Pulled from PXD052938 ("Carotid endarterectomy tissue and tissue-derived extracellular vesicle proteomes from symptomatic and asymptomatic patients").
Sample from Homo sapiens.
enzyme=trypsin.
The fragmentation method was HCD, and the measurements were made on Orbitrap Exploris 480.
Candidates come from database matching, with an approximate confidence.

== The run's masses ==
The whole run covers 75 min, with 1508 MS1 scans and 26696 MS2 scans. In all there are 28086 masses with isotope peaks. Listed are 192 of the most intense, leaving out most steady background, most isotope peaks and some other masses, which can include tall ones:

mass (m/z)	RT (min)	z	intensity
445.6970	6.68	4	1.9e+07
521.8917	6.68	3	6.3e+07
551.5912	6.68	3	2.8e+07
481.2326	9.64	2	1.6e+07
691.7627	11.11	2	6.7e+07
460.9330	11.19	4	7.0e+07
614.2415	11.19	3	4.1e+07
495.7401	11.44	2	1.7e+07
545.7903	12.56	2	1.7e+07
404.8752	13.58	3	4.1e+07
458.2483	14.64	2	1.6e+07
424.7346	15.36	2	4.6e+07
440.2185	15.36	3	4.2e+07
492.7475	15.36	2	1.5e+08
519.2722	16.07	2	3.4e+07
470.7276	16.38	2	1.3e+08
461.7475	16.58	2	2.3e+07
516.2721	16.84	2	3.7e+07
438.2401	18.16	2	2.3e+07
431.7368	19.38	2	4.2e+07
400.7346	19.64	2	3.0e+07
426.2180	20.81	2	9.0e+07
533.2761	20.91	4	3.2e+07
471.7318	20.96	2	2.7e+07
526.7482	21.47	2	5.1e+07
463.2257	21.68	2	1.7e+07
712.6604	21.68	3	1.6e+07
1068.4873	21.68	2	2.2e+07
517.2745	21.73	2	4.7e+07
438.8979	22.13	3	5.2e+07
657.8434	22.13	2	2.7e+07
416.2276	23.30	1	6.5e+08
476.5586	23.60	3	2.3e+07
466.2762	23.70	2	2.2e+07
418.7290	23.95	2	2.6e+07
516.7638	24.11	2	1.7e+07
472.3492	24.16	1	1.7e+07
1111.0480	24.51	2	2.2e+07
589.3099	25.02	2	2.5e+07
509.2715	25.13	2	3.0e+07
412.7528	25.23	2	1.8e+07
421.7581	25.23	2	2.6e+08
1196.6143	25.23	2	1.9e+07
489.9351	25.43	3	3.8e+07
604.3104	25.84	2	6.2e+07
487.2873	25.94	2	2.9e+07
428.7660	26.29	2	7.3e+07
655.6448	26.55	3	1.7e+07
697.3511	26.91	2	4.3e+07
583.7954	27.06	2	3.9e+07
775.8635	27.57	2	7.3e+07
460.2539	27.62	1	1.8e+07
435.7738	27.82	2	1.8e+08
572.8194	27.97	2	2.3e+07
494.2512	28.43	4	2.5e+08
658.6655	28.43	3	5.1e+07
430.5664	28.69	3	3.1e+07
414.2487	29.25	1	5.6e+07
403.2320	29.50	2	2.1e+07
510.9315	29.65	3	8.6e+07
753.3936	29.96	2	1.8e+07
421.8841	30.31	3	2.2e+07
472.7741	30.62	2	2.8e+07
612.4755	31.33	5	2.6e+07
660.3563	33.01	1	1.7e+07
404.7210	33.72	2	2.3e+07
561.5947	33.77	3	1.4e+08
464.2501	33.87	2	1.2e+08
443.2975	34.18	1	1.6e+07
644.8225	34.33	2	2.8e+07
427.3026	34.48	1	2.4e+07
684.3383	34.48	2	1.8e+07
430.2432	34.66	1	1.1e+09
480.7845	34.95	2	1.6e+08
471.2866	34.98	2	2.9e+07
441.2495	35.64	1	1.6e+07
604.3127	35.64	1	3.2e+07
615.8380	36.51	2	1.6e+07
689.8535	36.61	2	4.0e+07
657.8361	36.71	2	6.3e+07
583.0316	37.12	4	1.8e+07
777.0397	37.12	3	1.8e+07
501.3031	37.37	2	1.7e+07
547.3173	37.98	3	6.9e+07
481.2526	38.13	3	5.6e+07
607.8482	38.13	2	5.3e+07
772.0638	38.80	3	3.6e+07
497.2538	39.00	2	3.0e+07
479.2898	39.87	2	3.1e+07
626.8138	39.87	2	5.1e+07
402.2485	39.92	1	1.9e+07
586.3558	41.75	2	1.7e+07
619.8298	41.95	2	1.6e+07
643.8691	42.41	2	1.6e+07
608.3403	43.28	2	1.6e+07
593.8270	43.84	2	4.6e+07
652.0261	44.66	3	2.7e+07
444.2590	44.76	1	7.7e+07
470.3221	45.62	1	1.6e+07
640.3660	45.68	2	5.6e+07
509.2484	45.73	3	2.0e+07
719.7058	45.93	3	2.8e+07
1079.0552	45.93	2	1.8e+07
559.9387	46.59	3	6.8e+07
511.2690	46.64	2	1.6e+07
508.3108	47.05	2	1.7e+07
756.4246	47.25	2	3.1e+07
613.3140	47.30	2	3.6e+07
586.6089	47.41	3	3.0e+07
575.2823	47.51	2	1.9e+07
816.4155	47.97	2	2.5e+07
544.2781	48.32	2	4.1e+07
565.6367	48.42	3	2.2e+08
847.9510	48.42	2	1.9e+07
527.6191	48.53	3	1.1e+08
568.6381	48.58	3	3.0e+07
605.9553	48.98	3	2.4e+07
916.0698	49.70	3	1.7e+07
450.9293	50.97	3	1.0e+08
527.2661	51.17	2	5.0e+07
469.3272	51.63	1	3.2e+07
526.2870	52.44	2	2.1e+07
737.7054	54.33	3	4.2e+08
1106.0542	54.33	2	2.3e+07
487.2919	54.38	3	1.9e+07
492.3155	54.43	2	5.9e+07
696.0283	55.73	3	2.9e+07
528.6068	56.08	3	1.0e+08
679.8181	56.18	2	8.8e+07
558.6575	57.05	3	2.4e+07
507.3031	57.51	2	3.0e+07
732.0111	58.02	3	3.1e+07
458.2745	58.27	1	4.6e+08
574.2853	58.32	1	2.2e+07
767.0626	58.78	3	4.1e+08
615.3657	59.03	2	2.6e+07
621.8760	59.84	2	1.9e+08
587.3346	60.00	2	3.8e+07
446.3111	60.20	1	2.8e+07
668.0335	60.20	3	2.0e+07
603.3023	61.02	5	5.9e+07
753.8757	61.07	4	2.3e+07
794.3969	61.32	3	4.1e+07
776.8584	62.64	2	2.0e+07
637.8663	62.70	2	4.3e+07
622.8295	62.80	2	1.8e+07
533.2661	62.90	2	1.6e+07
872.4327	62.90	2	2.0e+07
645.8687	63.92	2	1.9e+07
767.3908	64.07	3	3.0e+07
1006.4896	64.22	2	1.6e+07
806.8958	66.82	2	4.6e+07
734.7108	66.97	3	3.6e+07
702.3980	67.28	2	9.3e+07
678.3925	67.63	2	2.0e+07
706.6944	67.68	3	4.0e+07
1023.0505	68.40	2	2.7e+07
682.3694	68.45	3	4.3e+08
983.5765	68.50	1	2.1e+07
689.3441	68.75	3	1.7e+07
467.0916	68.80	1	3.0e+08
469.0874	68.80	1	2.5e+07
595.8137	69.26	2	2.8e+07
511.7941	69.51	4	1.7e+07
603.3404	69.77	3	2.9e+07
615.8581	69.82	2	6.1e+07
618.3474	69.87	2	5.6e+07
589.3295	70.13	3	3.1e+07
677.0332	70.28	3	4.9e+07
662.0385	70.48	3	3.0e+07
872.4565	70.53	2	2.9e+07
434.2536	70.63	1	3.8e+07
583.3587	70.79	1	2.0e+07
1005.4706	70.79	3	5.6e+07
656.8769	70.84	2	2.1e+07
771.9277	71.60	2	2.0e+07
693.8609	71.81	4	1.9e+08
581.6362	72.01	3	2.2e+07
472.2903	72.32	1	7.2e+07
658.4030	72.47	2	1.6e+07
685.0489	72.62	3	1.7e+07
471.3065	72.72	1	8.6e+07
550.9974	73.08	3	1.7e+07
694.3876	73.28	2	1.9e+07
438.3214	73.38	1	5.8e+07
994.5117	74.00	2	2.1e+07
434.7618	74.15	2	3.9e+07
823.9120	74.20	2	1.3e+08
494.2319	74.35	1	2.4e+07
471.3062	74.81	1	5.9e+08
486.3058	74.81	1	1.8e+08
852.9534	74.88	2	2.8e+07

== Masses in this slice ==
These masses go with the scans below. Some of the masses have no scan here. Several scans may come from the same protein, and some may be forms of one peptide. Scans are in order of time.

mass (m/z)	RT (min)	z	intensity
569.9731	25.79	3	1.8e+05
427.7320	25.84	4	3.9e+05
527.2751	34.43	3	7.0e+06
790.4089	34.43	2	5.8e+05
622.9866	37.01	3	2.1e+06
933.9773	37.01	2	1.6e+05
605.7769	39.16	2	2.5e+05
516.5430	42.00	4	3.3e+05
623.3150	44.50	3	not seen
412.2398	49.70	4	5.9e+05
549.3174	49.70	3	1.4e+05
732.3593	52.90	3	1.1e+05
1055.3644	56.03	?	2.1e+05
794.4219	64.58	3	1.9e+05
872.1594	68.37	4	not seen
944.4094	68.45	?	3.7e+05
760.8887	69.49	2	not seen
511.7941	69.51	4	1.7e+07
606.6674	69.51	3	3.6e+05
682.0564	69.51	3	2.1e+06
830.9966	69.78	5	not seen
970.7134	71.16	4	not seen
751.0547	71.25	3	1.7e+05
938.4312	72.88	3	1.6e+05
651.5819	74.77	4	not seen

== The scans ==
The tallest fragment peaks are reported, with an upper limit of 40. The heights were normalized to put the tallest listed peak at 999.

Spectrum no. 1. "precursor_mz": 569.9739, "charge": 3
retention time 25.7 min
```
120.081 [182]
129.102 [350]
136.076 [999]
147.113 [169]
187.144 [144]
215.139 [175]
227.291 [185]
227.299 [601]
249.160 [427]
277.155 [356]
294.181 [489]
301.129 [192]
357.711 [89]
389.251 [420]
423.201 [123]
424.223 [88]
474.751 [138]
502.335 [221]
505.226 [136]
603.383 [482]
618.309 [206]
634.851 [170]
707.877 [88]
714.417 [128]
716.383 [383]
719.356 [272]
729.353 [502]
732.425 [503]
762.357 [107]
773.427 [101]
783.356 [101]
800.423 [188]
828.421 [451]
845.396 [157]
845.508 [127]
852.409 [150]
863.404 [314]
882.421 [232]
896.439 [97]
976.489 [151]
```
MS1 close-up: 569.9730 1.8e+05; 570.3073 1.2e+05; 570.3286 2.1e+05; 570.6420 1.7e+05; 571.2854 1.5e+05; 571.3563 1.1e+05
Peak annotations: 129.102 [y1-H2O], 136.076 [imm Y], 147.113 [y1], 187.144 [internal-TL-CO], 215.139 [internal-TL], 249.160 [a2], 277.155 [b2], 301.129 [internal-YH], 357.711 [y7-H2O^2+], 389.251 [y4], 423.201 [b7-H2O^2+], 502.335 [y5], 603.383 [y6], 634.851 [y12^2+], 707.877 [y13-NH3^2+], 714.417 [y7-H2O], 716.383 [y13^2+], 732.425 [y7], 762.357 [b6], 845.396 [b7-H2O], 845.508 [y8], 863.404 [b7], 976.489 [b8]
Putative peptide: YLYHGQTLETLGGKK
Confidence in the match: high
Other contenders: none found

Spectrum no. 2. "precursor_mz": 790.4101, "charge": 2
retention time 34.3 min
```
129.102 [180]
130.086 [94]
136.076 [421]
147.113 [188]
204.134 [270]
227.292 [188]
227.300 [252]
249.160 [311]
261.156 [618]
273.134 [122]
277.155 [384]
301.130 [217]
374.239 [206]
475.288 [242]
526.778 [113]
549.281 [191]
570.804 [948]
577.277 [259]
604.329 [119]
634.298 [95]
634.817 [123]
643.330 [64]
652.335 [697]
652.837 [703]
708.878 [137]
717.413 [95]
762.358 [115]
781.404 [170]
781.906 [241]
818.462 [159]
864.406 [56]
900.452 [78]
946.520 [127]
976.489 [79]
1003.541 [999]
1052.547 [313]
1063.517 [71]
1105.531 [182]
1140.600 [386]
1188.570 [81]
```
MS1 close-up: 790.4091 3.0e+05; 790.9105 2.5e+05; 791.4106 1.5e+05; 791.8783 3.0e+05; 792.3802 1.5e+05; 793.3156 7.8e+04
Against scan 1, the neutral mass is about 128.09 Da lighter. Shared peaks include that scan's b2, b6, b8 and y1. Moved by the same mass: that scan's y4 to 261.156 (y3 here), y5 to 374.239 (y4 here), y6 to 475.288 (y5 here), y7 to 604.329 (y6 here), y8 to 717.413 (y7 here).
Peak annotations: 129.102 [y1-H2O], 130.086 [y1-NH3], 136.076 [imm Y], 147.113 [y1], 204.134 [y2], 249.160 [a2], 261.156 [y3], 273.134 [internal-YH-CO], 277.155 [b2], 301.130 [internal-YH], 374.239 [y4], 475.288 [y5], 549.281 [a4], 570.804 [y11^2+], 577.277 [b4], 604.329 [y6], 634.298 [b5], 643.330 [y12-H2O^2+], 652.335 [y12^2+], 652.837 [y12^2+ isotope], 708.878 [y13^2+], 717.413 [y7], 762.358 [b6], 781.404 [precursor-H2O^2+], 781.906 [precursor-H2O^2+ isotope], 818.462 [y8], 946.520 [y9], 976.489 [b8], 1003.541 [y10], 1105.531 [b9], 1140.600 [y11], 1188.570 [b10-H2O]
Putative peptide: YLYHGQTLETLGGK
Confidence in the match: high
Other contenders: none found

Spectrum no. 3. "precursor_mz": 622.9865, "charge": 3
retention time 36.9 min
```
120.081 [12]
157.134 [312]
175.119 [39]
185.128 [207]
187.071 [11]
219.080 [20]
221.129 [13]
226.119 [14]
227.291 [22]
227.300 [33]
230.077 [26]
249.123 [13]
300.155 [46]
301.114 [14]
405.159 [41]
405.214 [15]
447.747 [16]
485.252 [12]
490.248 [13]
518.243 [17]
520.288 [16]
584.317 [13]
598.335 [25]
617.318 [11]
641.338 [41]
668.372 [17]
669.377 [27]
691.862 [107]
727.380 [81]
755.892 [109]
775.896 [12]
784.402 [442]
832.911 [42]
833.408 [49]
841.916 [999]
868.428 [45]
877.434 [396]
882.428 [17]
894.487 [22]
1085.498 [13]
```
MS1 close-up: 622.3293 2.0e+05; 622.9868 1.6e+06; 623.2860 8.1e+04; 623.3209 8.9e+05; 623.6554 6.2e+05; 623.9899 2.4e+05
Peak annotations: 120.081 [imm F], 157.134 [a2], 175.119 [y1], 185.128 [b2], 187.071 [internal-AD], 230.077 [internal-DGG], 300.155 [b3], 301.114 [internal-ADGG], 405.214 [y6-NH3^2+], 485.252 [y3], 520.288 [y8^2+], 584.317 [y9^2+], 598.335 [y4], 617.318 [precursor-NH3^3+], 641.338 [y10^2+], 727.380 [y5], 755.892 [y13^2+], 775.896 [y14-NH3^2+], 784.402 [y14^2+], 832.911 [y15-H2O^2+], 833.408 [y15-NH3^2+], 841.916 [y15^2+], 868.428 [y16-H2O^2+], 877.434 [y16^2+]
Putative peptide: LADGGATNQGRVEIFYR
Confidence in the match: high
Other contenders: none found

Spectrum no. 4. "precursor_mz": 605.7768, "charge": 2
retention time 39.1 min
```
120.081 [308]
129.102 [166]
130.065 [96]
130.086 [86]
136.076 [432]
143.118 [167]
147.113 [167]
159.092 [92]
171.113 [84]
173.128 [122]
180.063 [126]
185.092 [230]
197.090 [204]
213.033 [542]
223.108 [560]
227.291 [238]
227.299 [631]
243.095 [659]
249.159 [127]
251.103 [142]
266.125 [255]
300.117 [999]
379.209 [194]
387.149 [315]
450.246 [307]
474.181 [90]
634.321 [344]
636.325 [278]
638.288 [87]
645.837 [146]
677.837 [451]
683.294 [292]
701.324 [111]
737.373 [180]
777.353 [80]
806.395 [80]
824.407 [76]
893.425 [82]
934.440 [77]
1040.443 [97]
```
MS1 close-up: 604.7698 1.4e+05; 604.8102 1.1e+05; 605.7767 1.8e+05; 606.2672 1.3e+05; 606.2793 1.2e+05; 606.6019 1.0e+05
Peak annotations: no ion series assigned
Putative peptide: no peptide assigned

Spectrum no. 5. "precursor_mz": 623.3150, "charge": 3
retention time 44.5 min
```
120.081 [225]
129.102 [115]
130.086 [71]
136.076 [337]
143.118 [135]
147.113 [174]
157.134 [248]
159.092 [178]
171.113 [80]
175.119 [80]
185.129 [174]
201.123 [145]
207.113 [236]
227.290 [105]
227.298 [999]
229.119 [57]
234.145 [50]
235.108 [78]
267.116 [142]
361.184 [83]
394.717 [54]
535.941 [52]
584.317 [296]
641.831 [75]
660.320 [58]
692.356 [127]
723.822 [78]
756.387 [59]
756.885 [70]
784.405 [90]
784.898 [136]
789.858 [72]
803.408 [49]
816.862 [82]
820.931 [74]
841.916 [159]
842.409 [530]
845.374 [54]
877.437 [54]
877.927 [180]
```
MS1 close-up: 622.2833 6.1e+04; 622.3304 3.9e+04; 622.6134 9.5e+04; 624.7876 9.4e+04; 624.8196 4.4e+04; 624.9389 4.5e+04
Compared with scan 3, the neutral mass is about 0.99 Da heavier. Shared peaks include scan 3's b2, y1 and y9^2+. Shifted by that mass, divided by the ion's charge: scan 3's y10^2+ to 641.831, y13^2+ to 756.387, y14^2+ to 784.898, y15^2+ to 842.409, y16^2+ to 877.927.
Peak annotations: 120.081 [imm F], 136.076 [imm Y], 157.134 [a2], 175.119 [y1], 185.129 [b2], 201.123 [internal-VE-CO], 229.119 [internal-VE], 584.317 [y9^2+], 641.831 [y10^2+], 756.387 [y13^2+], 756.885 [y13^2+ isotope], 784.898 [y14^2+], 842.409 [y15^2+], 877.927 [y16^2+]
Putative peptide: LADGGATN(deam)QGRVEIFYR
Confidence in the match: fairly high
Other contenders: none found

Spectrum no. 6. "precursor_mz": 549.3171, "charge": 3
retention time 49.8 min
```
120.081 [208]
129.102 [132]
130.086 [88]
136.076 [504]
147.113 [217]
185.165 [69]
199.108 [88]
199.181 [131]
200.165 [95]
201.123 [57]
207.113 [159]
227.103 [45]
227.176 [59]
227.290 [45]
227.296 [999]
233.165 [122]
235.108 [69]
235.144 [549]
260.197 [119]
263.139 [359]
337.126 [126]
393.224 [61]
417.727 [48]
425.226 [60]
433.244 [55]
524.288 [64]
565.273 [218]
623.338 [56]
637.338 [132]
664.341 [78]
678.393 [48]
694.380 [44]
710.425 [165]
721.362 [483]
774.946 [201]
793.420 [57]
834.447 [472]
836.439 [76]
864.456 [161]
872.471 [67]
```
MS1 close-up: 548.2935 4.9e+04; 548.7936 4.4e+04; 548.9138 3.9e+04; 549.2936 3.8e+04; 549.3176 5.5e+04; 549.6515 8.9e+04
Peak annotations: 129.102 [y1-H2O], 130.086 [y1-NH3], 147.113 [y1], 199.108 [a2], 227.103 [b2], 260.197 [y2], 637.338 [b11^2+], 664.341 [b6-H2O], 710.425 [y12^2+], 774.946 [y13^2+]
Putative peptide: PEALRDLLNNHILK
Confidence in the match: fairly high
Other contenders: none found

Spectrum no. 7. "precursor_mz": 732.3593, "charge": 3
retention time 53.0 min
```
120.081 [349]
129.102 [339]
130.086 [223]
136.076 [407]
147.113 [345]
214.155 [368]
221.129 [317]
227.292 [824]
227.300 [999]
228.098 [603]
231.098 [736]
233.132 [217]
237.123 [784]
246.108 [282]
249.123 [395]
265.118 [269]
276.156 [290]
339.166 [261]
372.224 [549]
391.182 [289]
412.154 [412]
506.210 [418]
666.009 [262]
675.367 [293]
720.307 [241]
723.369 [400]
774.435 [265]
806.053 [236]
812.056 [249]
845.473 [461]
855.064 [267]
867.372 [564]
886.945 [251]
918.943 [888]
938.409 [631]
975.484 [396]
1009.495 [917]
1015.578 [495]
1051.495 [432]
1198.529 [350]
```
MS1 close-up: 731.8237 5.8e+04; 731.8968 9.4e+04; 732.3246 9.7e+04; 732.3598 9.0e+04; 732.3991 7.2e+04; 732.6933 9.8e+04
Peak annotations: 120.081 [imm F], 129.102 [y1-H2O], 130.086 [y1-NH3], 147.113 [y1], 228.098 [b3-H2O], 246.108 [b3], 372.224 [y4], 886.945 [y16-CH4SO^2+], 918.943 [y16^2+], 975.484 [y17^2+]
Putative peptide: SSALDM(ox)ENFRTEVN(deam)VLPGAK
Confidence in the match: very low
Other contenders: SSALDM(ox)EN(deam)FRTEVNVLPGAK (very low)
Too few site-determining ions to place the modification firmly.

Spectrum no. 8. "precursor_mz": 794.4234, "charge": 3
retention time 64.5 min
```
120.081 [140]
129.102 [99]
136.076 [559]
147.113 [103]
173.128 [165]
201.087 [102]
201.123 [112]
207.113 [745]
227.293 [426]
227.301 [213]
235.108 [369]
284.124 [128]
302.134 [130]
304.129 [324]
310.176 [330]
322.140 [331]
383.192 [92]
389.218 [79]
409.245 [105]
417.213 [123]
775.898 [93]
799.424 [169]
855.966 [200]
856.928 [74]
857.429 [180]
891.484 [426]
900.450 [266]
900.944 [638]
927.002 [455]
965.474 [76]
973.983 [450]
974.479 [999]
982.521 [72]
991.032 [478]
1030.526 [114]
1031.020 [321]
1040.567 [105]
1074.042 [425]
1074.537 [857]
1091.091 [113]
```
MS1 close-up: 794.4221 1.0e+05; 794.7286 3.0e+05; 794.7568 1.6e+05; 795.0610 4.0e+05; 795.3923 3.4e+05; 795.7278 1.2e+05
Peak annotations: 201.087 [b2], 284.124 [b3-H2O], 302.134 [b3], 383.192 [b4-H2O], 799.424 [y15^2+], 855.966 [y16^2+], 891.484 [y17^2+], 927.002 [y18^2+], 982.521 [y19-NH3^2+], 991.032 [y19^2+], 1040.567 [y20^2+], 1091.091 [y21^2+]
Putative peptide: AETVQAALEEAQRAQGIAQGAIR
Confidence in the match: fairly high
Other contenders: none found

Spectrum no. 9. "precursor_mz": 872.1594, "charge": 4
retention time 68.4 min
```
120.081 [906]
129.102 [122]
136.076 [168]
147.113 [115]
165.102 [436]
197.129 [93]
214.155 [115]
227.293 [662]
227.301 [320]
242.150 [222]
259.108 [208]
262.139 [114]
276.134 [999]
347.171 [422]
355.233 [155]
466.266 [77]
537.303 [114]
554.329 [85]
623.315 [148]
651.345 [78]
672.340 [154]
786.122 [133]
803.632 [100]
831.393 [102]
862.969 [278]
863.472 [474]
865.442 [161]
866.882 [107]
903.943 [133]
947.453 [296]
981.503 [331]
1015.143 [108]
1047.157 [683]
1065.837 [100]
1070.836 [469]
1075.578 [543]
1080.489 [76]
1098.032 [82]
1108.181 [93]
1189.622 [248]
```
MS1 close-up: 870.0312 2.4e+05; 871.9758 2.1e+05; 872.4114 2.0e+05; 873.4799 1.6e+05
Peak annotations: 120.081 [imm F], 129.102 [y1-H2O], 136.076 [imm Y], 147.113 [y1], 259.108 [b2-NH3], 262.139 [y2], 276.134 [b2], 347.171 [b3], 672.340 [y11^2+], 903.943 [y15^2+], 947.453 [y22^3+], 981.503 [y8], 1047.157 [y25^3+], 1070.836 [y26^3+], 1098.032 [y18^2+]
Putative peptide: FQAPSDYRYYPYQSFQTPQHPSFLFQDK
Confidence in the match: fairly high
Other contenders: none found

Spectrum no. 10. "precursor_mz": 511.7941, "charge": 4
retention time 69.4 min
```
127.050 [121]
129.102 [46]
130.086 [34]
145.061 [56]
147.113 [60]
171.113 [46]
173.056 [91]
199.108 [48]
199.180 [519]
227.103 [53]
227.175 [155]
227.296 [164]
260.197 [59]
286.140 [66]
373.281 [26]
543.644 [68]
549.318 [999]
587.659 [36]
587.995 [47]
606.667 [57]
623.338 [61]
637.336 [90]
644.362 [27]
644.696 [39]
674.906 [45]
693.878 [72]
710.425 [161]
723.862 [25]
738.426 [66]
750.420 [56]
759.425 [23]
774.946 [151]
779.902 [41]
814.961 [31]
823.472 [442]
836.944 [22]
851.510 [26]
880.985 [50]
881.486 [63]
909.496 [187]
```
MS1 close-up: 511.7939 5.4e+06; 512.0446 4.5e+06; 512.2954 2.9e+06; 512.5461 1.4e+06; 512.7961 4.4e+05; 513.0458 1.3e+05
Compared with scan 6, this peptide measures about 398.22 Da heavier. Recurring here: that scan's y1, y2, y12^2+ and y13^2+.
Peak annotations: 129.102 [y1-H2O], 130.086 [y1-NH3], 145.061 [internal-GD-CO], 147.113 [y1], 171.113 [internal-LG], 173.056 [internal-GD], 199.108 [internal-PE-CO], 199.180 [a2], 227.103 [internal-PE], 227.175 [b2], 260.197 [y2], 286.140 [internal-LGD], 373.281 [y3], 549.318 [y14^3+], 587.659 [y15^3+], 587.995 [y15^3+ isotope], 606.667 [y16^3+], 644.362 [y17^3+], 644.696 [y17^3+ isotope], 674.906 [y11^2+], 710.425 [y12^2+], 738.426 [y6], 774.946 [y13^2+], 814.961 [y14-NH3^2+], 823.472 [y14^2+], 851.510 [y7], 880.985 [y15^2+], 881.486 [y15^2+ isotope], 909.496 [y16^2+]
Putative peptide: ILGDPEALRDLLNNHILK
Confidence in the match: high
Other contenders: none found

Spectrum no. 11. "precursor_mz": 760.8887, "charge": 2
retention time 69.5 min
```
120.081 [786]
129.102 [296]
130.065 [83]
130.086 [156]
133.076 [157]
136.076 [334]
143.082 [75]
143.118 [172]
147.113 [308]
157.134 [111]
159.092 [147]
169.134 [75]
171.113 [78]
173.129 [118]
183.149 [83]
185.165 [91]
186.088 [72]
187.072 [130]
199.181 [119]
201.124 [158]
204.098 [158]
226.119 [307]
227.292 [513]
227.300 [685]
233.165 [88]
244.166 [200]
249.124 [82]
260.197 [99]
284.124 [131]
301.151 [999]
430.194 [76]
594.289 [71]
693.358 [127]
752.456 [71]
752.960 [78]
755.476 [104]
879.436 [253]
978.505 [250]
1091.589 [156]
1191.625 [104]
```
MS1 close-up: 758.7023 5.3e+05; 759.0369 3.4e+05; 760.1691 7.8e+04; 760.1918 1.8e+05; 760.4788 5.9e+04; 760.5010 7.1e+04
Peak annotations: 159.092 [imm W], 186.088 [y2-H2O], 187.072 [y2-NH3], 204.098 [y2], 284.124 [y3-NH3], 301.151 [y3], 430.194 [y4], 594.289 [b5], 693.358 [b6], 879.436 [b7], 978.505 [b8], 1091.589 [b9]
Putative peptide: HLEVDVWVIEPQG
Confidence in the match: high
Other contenders: none found

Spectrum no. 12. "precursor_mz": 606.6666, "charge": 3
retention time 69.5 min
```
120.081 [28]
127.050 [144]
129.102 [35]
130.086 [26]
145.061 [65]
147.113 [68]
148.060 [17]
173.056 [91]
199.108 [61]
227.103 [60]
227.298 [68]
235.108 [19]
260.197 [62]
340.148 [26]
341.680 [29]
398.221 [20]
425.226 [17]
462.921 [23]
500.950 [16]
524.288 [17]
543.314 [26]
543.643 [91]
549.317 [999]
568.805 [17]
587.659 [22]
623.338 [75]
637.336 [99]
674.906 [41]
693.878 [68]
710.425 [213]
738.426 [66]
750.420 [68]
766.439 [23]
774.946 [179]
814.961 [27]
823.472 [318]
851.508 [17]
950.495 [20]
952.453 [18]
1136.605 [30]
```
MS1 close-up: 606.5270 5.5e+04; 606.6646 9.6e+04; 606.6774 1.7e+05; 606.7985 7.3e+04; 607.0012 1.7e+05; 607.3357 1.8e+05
Relative to scan 6, the neutral mass is about 172.05 Da heavier. Shared peaks include scan 6's y1, y2, y12^2+ and y13^2+.
Peak annotations: 129.102 [y1-H2O], 130.086 [y1-NH3], 145.061 [a2], 147.113 [y1], 173.056 [b2], 260.197 [y2], 549.317 [y14^3+], 587.659 [y15^3+], 674.906 [y11^2+], 710.425 [y12^2+], 738.426 [y6], 766.439 [y13-NH3^2+], 774.946 [y13^2+], 814.961 [y14-NH3^2+], 823.472 [y14^2+], 851.508 [y7]
Putative peptide: GDPEALRDLLNNHILK
Confidence in the match: high
Other contenders: none found

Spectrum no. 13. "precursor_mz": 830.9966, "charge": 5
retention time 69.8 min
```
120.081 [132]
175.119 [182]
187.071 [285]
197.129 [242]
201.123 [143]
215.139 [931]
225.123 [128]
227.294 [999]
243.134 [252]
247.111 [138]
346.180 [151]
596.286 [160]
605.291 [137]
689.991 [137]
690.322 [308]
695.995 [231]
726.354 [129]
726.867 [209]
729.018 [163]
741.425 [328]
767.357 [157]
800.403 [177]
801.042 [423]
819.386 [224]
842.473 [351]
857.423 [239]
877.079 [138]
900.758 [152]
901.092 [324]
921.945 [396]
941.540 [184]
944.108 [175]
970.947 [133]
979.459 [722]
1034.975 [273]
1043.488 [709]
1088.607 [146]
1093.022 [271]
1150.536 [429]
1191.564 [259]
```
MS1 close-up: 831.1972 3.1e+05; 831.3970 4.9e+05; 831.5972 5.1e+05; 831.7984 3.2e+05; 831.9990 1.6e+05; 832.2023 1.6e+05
Peak annotations: 120.081 [imm F], 175.119 [y1], 187.071 [internal-GE], 201.123 [internal-LS], 215.139 [a2], 225.123 [b2-H2O], 243.134 [b2], 596.286 [b11-H2O^2+], 605.291 [b11^2+], 695.995 [y18^3+], 726.354 [b13^2+], 726.867 [y13^2+], 729.018 [y19^3+], 767.357 [y20^3+], 800.403 [y14^2+], 801.042 [y21^3+], 819.386 [b15^2+], 857.423 [y15^2+], 877.079 [y23^3+], 900.758 [y24^3+], 901.092 [y24^3+ isotope], 921.945 [y16^2+], 970.947 [y17-NH3^2+], 979.459 [y17^2+], 1034.975 [y18-NH3^2+], 1043.488 [y18^2+], 1093.022 [y19^2+], 1150.536 [y20^2+], 1191.564 [b11-H2O]
Putative peptide: EIGEATEHLTQLEADLTDVQDENFNANHALSGLERDR
Confidence in the match: fairly high
Other contenders: none found

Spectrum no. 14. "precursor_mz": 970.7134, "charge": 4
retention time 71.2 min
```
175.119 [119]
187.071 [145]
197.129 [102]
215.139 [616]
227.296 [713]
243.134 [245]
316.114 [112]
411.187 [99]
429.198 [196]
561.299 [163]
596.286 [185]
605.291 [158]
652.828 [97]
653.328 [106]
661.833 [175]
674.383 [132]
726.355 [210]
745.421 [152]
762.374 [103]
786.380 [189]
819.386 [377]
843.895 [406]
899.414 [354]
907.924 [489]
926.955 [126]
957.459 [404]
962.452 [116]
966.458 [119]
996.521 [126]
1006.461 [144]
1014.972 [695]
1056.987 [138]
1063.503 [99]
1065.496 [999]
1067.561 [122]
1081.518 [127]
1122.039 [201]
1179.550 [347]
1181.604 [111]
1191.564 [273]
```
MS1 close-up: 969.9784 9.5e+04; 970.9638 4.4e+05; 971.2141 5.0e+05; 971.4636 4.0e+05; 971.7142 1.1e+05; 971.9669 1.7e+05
Against scan 13, the neutral mass is about 271.12 Da lighter. Shared peaks include scan 13's b2, b11^2+, b13^2+, b15^2+ and y1. Shifted by that mass, divided by the ion's charge: that scan's y16^2+ to 786.380 (y14^2+ here), y17^2+ to 843.895 (y15^2+ here), y18^2+ to 907.924 (y16^2+ here), y19^2+ to 957.459 (y17^2+ here), y20^2+ to 1014.972 (y18^2+ here).
Peak annotations: 175.119 [y1], 187.071 [internal-GE], 215.139 [a2], 243.134 [b2], 316.114 [internal-EAD], 411.187 [b4-H2O], 429.198 [b4], 561.299 [y5], 596.286 [b11-H2O^2+], 605.291 [b11^2+], 652.828 [b12-H2O^2+], 653.328 [b12-H2O^2+ isotope], 661.833 [b12^2+], 674.383 [y6], 726.355 [b13^2+], 745.421 [y7], 786.380 [y14^2+], 819.386 [b15^2+], 843.895 [y15^2+], 899.414 [y16-NH3^2+], 907.924 [y16^2+], 957.459 [y17^2+], 962.452 [b9-H2O], 966.458 [precursor-NH3^4+], 996.521 [y9], 1006.461 [y18-NH3^2+], 1014.972 [y18^2+], 1056.987 [y19-NH3^2+], 1063.503 [b10-H2O], 1065.496 [y19^2+], 1067.561 [y10], 1081.518 [b10], 1122.039 [y20^2+], 1179.550 [y21^2+], 1181.604 [y11], 1191.564 [b11-H2O]
Putative peptide: EIGEATEHLTQLEADLTDVQDENFNANHALSGLER
Confidence in the match: high
Other contenders: none found

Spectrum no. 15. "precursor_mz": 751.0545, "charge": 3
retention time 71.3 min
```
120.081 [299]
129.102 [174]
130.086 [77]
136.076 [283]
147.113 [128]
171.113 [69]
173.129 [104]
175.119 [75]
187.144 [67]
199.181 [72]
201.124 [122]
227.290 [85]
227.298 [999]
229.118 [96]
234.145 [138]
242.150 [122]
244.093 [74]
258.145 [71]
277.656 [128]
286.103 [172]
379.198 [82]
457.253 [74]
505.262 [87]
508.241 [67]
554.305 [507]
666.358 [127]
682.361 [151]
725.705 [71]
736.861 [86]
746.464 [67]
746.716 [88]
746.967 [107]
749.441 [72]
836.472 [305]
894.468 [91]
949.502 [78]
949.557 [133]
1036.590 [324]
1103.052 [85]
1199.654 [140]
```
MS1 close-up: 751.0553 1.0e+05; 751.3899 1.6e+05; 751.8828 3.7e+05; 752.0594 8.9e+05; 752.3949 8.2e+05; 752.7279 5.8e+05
Peak annotations: 120.081 [imm F], 136.076 [imm Y], 175.119 [y1], 201.124 [a2], 229.118 [b2], 666.358 [y5], 736.861 [b12^2+], 894.468 [y7]
Putative peptide: LN(deam)QQFVHFTQLDLSYLQR
Confidence in the match: low
Other contenders: none found

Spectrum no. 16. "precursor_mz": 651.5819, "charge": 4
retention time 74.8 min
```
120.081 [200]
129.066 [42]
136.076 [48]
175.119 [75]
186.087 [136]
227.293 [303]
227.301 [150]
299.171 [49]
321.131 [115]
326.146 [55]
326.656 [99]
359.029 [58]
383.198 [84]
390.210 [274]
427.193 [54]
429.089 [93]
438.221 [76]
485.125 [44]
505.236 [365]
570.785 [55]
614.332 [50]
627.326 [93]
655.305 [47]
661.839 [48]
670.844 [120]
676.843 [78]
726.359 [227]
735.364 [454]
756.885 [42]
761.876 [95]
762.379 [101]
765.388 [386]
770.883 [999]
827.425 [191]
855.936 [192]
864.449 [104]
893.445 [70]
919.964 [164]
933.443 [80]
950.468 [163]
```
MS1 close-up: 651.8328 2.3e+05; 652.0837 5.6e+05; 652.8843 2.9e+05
Peak annotations: 120.081 [imm F], 175.119 [y1], 186.087 [internal-GQ], 299.171 [internal-LGQ], 326.146 [b3], 326.656 [y5^2+], 383.198 [y6^2+], 390.210 [y3], 427.193 [b4], 438.221 [y7-H2O^2+], 505.236 [y4], 570.785 [b10^2+], 627.326 [b11^2+], 655.305 [b6], 661.839 [b12-H2O^2+], 670.844 [b12^2+], 726.359 [b13-H2O^2+], 735.364 [b13^2+], 761.876 [b14-H2O^2+], 762.379 [b14-H2O^2+ isotope], 765.388 [y6], 770.883 [b14^2+], 827.425 [b15^2+], 855.936 [b16^2+], 893.445 [y7], 919.964 [b17^2+], 933.443 [y8-NH3], 950.468 [y8]
Putative peptide: STHTLDLSRELSEALGQIFDSQR
Confidence in the match: high
Other contenders: none found

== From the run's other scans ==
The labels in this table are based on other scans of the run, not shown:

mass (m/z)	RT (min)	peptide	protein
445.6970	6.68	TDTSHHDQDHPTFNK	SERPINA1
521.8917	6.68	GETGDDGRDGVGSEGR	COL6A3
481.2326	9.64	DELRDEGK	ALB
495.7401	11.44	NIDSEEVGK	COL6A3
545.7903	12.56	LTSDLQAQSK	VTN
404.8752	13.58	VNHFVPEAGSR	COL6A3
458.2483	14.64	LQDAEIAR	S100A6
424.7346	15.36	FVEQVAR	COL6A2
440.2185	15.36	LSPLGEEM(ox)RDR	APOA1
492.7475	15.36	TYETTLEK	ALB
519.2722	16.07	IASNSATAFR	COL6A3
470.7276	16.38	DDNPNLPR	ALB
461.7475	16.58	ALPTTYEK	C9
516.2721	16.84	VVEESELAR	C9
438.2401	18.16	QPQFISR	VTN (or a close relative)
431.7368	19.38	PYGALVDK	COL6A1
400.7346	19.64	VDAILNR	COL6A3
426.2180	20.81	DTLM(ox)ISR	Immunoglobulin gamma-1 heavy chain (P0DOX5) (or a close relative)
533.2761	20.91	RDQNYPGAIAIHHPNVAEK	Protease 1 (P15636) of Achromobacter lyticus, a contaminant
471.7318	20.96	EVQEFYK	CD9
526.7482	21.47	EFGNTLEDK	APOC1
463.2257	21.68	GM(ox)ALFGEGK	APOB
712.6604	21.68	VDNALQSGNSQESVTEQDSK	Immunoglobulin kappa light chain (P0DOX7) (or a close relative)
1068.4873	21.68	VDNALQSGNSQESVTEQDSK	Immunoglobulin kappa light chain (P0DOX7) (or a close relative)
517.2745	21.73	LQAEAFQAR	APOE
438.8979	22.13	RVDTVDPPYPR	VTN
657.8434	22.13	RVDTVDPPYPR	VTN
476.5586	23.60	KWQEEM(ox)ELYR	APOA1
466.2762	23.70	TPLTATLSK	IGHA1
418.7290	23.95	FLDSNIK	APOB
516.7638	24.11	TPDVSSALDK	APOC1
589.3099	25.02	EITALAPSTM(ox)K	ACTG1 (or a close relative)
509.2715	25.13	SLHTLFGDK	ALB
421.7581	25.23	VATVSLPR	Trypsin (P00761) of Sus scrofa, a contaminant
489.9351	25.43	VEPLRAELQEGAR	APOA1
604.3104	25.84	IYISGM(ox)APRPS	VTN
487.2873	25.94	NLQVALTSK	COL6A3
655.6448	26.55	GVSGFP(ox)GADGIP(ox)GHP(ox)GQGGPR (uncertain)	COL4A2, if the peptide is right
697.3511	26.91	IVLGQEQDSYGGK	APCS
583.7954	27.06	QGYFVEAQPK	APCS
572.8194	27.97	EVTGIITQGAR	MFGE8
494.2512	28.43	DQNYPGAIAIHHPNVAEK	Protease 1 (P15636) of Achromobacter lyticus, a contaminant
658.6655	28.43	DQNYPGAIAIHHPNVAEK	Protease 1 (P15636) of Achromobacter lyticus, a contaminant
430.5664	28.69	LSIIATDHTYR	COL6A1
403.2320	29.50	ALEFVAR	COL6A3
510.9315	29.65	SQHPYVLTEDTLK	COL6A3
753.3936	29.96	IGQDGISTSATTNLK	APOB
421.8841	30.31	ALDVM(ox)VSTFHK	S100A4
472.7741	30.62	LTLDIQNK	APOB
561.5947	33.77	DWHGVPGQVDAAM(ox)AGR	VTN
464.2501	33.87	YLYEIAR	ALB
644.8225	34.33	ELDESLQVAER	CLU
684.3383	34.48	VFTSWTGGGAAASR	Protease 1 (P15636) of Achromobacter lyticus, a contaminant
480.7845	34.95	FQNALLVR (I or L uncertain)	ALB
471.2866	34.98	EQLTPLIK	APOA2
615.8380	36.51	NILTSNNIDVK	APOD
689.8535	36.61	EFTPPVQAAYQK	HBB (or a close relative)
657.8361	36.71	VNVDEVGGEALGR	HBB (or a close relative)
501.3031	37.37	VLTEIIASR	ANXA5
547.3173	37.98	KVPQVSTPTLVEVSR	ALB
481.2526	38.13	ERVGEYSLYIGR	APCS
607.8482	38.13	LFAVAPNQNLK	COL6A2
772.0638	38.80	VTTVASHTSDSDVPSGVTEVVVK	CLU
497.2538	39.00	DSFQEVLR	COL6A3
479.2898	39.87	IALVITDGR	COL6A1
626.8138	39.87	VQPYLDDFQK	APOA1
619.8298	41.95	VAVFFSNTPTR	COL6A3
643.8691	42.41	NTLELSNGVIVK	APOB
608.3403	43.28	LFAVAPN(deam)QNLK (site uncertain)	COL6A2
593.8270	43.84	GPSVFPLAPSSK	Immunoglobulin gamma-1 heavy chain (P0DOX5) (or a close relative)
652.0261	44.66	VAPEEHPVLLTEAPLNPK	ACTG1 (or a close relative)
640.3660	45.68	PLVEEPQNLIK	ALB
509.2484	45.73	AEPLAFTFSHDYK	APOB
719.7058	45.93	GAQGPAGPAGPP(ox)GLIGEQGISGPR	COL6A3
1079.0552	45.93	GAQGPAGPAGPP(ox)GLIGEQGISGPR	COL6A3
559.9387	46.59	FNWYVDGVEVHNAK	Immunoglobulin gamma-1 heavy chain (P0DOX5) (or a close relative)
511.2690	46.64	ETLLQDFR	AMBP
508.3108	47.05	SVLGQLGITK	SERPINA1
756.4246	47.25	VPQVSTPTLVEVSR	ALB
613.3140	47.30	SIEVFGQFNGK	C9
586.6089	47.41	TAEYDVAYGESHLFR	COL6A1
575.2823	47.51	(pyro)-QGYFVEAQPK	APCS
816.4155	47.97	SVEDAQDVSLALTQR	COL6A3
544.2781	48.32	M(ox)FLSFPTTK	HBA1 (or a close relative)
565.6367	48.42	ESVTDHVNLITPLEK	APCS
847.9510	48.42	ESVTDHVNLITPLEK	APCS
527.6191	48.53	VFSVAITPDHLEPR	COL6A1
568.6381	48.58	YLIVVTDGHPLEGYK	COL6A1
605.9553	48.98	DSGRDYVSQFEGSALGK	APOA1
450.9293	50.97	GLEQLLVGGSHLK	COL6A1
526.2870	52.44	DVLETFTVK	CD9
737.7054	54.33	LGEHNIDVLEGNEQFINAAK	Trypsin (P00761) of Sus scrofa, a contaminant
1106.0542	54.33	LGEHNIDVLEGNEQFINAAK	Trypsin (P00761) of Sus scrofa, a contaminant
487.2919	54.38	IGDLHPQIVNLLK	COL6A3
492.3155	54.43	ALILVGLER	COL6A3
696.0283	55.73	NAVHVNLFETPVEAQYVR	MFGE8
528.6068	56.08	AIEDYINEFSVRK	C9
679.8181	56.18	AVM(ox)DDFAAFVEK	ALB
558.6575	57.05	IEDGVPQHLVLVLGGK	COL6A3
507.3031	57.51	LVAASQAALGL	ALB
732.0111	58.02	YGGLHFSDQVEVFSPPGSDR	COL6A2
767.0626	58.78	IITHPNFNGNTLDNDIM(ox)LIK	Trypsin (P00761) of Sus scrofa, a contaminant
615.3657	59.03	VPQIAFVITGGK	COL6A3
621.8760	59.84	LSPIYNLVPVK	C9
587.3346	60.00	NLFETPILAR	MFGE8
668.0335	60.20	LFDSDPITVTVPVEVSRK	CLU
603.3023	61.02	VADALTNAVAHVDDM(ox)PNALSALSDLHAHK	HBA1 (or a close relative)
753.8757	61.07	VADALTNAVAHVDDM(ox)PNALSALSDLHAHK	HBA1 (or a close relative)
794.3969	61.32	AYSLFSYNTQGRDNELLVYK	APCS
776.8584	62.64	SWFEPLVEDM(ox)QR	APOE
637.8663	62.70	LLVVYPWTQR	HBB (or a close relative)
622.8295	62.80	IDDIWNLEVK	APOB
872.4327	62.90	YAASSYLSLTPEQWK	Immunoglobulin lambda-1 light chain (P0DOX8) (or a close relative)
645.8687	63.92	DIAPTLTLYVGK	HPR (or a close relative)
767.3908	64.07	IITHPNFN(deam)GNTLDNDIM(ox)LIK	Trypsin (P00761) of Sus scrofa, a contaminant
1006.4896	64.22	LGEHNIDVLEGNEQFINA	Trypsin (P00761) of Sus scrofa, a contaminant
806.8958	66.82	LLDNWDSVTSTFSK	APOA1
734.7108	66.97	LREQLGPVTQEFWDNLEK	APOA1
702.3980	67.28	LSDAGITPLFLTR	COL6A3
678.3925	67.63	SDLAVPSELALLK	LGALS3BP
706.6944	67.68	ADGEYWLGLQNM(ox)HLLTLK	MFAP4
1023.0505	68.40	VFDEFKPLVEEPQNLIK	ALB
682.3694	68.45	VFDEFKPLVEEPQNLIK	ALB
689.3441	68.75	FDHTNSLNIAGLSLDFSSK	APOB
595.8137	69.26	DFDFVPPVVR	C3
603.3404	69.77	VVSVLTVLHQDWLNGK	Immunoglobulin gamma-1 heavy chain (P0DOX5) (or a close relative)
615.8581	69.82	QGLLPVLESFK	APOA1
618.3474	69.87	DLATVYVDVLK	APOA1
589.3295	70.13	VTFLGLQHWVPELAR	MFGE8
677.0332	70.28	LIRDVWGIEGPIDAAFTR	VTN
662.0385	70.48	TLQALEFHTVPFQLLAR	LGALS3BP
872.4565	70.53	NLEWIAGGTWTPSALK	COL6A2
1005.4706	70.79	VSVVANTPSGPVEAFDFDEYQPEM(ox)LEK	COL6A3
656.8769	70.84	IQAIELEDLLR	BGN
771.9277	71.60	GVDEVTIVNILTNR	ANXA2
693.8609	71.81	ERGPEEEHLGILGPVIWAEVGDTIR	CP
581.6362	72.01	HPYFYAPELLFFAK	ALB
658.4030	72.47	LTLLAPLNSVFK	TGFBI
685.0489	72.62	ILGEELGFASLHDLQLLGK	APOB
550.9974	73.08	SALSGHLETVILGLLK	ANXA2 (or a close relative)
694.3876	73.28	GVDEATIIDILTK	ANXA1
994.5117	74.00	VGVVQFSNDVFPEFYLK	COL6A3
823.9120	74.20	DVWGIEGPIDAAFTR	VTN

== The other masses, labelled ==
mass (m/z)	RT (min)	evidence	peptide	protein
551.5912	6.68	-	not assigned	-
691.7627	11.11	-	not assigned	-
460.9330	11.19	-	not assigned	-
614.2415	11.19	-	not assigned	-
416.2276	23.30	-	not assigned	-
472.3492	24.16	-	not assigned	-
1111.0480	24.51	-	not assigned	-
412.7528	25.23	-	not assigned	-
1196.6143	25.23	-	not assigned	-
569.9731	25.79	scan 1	YLYHGQTLETLGGKK	TGFBI
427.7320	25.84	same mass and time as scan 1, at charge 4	YLYHGQTLETLGGKK	TGFBI
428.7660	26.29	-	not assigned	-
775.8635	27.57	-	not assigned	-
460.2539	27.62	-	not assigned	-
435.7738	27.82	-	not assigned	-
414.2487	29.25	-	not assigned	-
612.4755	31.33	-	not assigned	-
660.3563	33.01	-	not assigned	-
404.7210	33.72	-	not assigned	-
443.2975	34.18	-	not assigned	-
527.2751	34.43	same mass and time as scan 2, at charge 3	YLYHGQTLETLGGK	TGFBI
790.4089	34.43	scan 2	YLYHGQTLETLGGK	TGFBI
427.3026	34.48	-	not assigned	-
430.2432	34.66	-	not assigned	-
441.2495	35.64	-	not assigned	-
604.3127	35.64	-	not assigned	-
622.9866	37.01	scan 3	LADGGATNQGRVEIFYR	LGALS3BP
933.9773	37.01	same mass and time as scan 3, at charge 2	LADGGATNQGRVEIFYR	LGALS3BP
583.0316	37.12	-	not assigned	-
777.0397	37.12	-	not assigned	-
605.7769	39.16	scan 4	not assigned	-
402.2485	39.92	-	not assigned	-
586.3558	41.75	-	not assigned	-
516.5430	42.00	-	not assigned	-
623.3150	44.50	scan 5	LADGGATN(deam)QGRVEIFYR	LGALS3BP
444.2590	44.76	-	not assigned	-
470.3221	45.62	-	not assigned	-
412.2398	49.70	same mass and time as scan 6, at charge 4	PEALRDLLNNHILK	TGFBI
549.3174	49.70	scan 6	PEALRDLLNNHILK	TGFBI
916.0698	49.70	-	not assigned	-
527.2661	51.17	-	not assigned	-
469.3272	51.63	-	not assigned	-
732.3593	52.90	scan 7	SSALDM(ox)ENFRTEVN(deam)VLPGAK (only a guess)	ITIH2, if the peptide is right
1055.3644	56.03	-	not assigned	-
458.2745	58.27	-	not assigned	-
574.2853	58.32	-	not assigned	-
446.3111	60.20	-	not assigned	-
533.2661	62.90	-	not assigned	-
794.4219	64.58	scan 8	AETVQAALEEAQRAQGIAQGAIR	LAMB2
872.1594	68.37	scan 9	FQAPSDYRYYPYQSFQTPQHPSFLFQDK	LGALS3BP
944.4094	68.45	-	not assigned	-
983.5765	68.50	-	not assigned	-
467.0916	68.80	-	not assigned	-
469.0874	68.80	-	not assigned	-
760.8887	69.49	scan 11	HLEVDVWVIEPQG	ITIH2
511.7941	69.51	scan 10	ILGDPEALRDLLNNHILK	TGFBI
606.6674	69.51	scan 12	GDPEALRDLLNNHILK	TGFBI
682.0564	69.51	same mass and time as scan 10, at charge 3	ILGDPEALRDLLNNHILK	TGFBI
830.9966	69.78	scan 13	EIGEATEHLTQLEADLTDVQDENFNANHALSGLERDR	LAMB2
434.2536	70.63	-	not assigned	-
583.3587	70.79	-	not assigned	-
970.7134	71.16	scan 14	EIGEATEHLTQLEADLTDVQDENFNANHALSGLER	LAMB2
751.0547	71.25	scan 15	LN(deam)QQFVHFTQLDLSYLQR (uncertain)	MGAT1, if the peptide is right
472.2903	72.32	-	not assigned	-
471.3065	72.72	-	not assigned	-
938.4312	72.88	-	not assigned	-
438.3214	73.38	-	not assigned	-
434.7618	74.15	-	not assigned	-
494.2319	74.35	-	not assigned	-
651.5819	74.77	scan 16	STHTLDLSRELSEALGQIFDSQR	LGALS3BP
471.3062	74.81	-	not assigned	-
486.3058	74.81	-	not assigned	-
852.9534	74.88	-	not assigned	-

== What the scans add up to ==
- Scans 1, 2, 6, 10 and 12: 5 peptides of Transforming growth factor-beta-induced protein ig-h3 (TGFBI, Q15582). These scans cover residues 296-313 and 448-462 of its 683 residues.
- Scans 3, 5, 9 and 16: 3 peptides of Galectin-3-binding protein (LGALS3BP, Q08380). These scans cover residues 26-42, 129-151 and 447-474 of its 585 residues.
- Scans 8, 13 and 14: 3 peptides of Laminin subunit beta-2 (LAMB2, P55268). These scans cover residues 1268-1304 and 1604-1626 of its 1798 residues.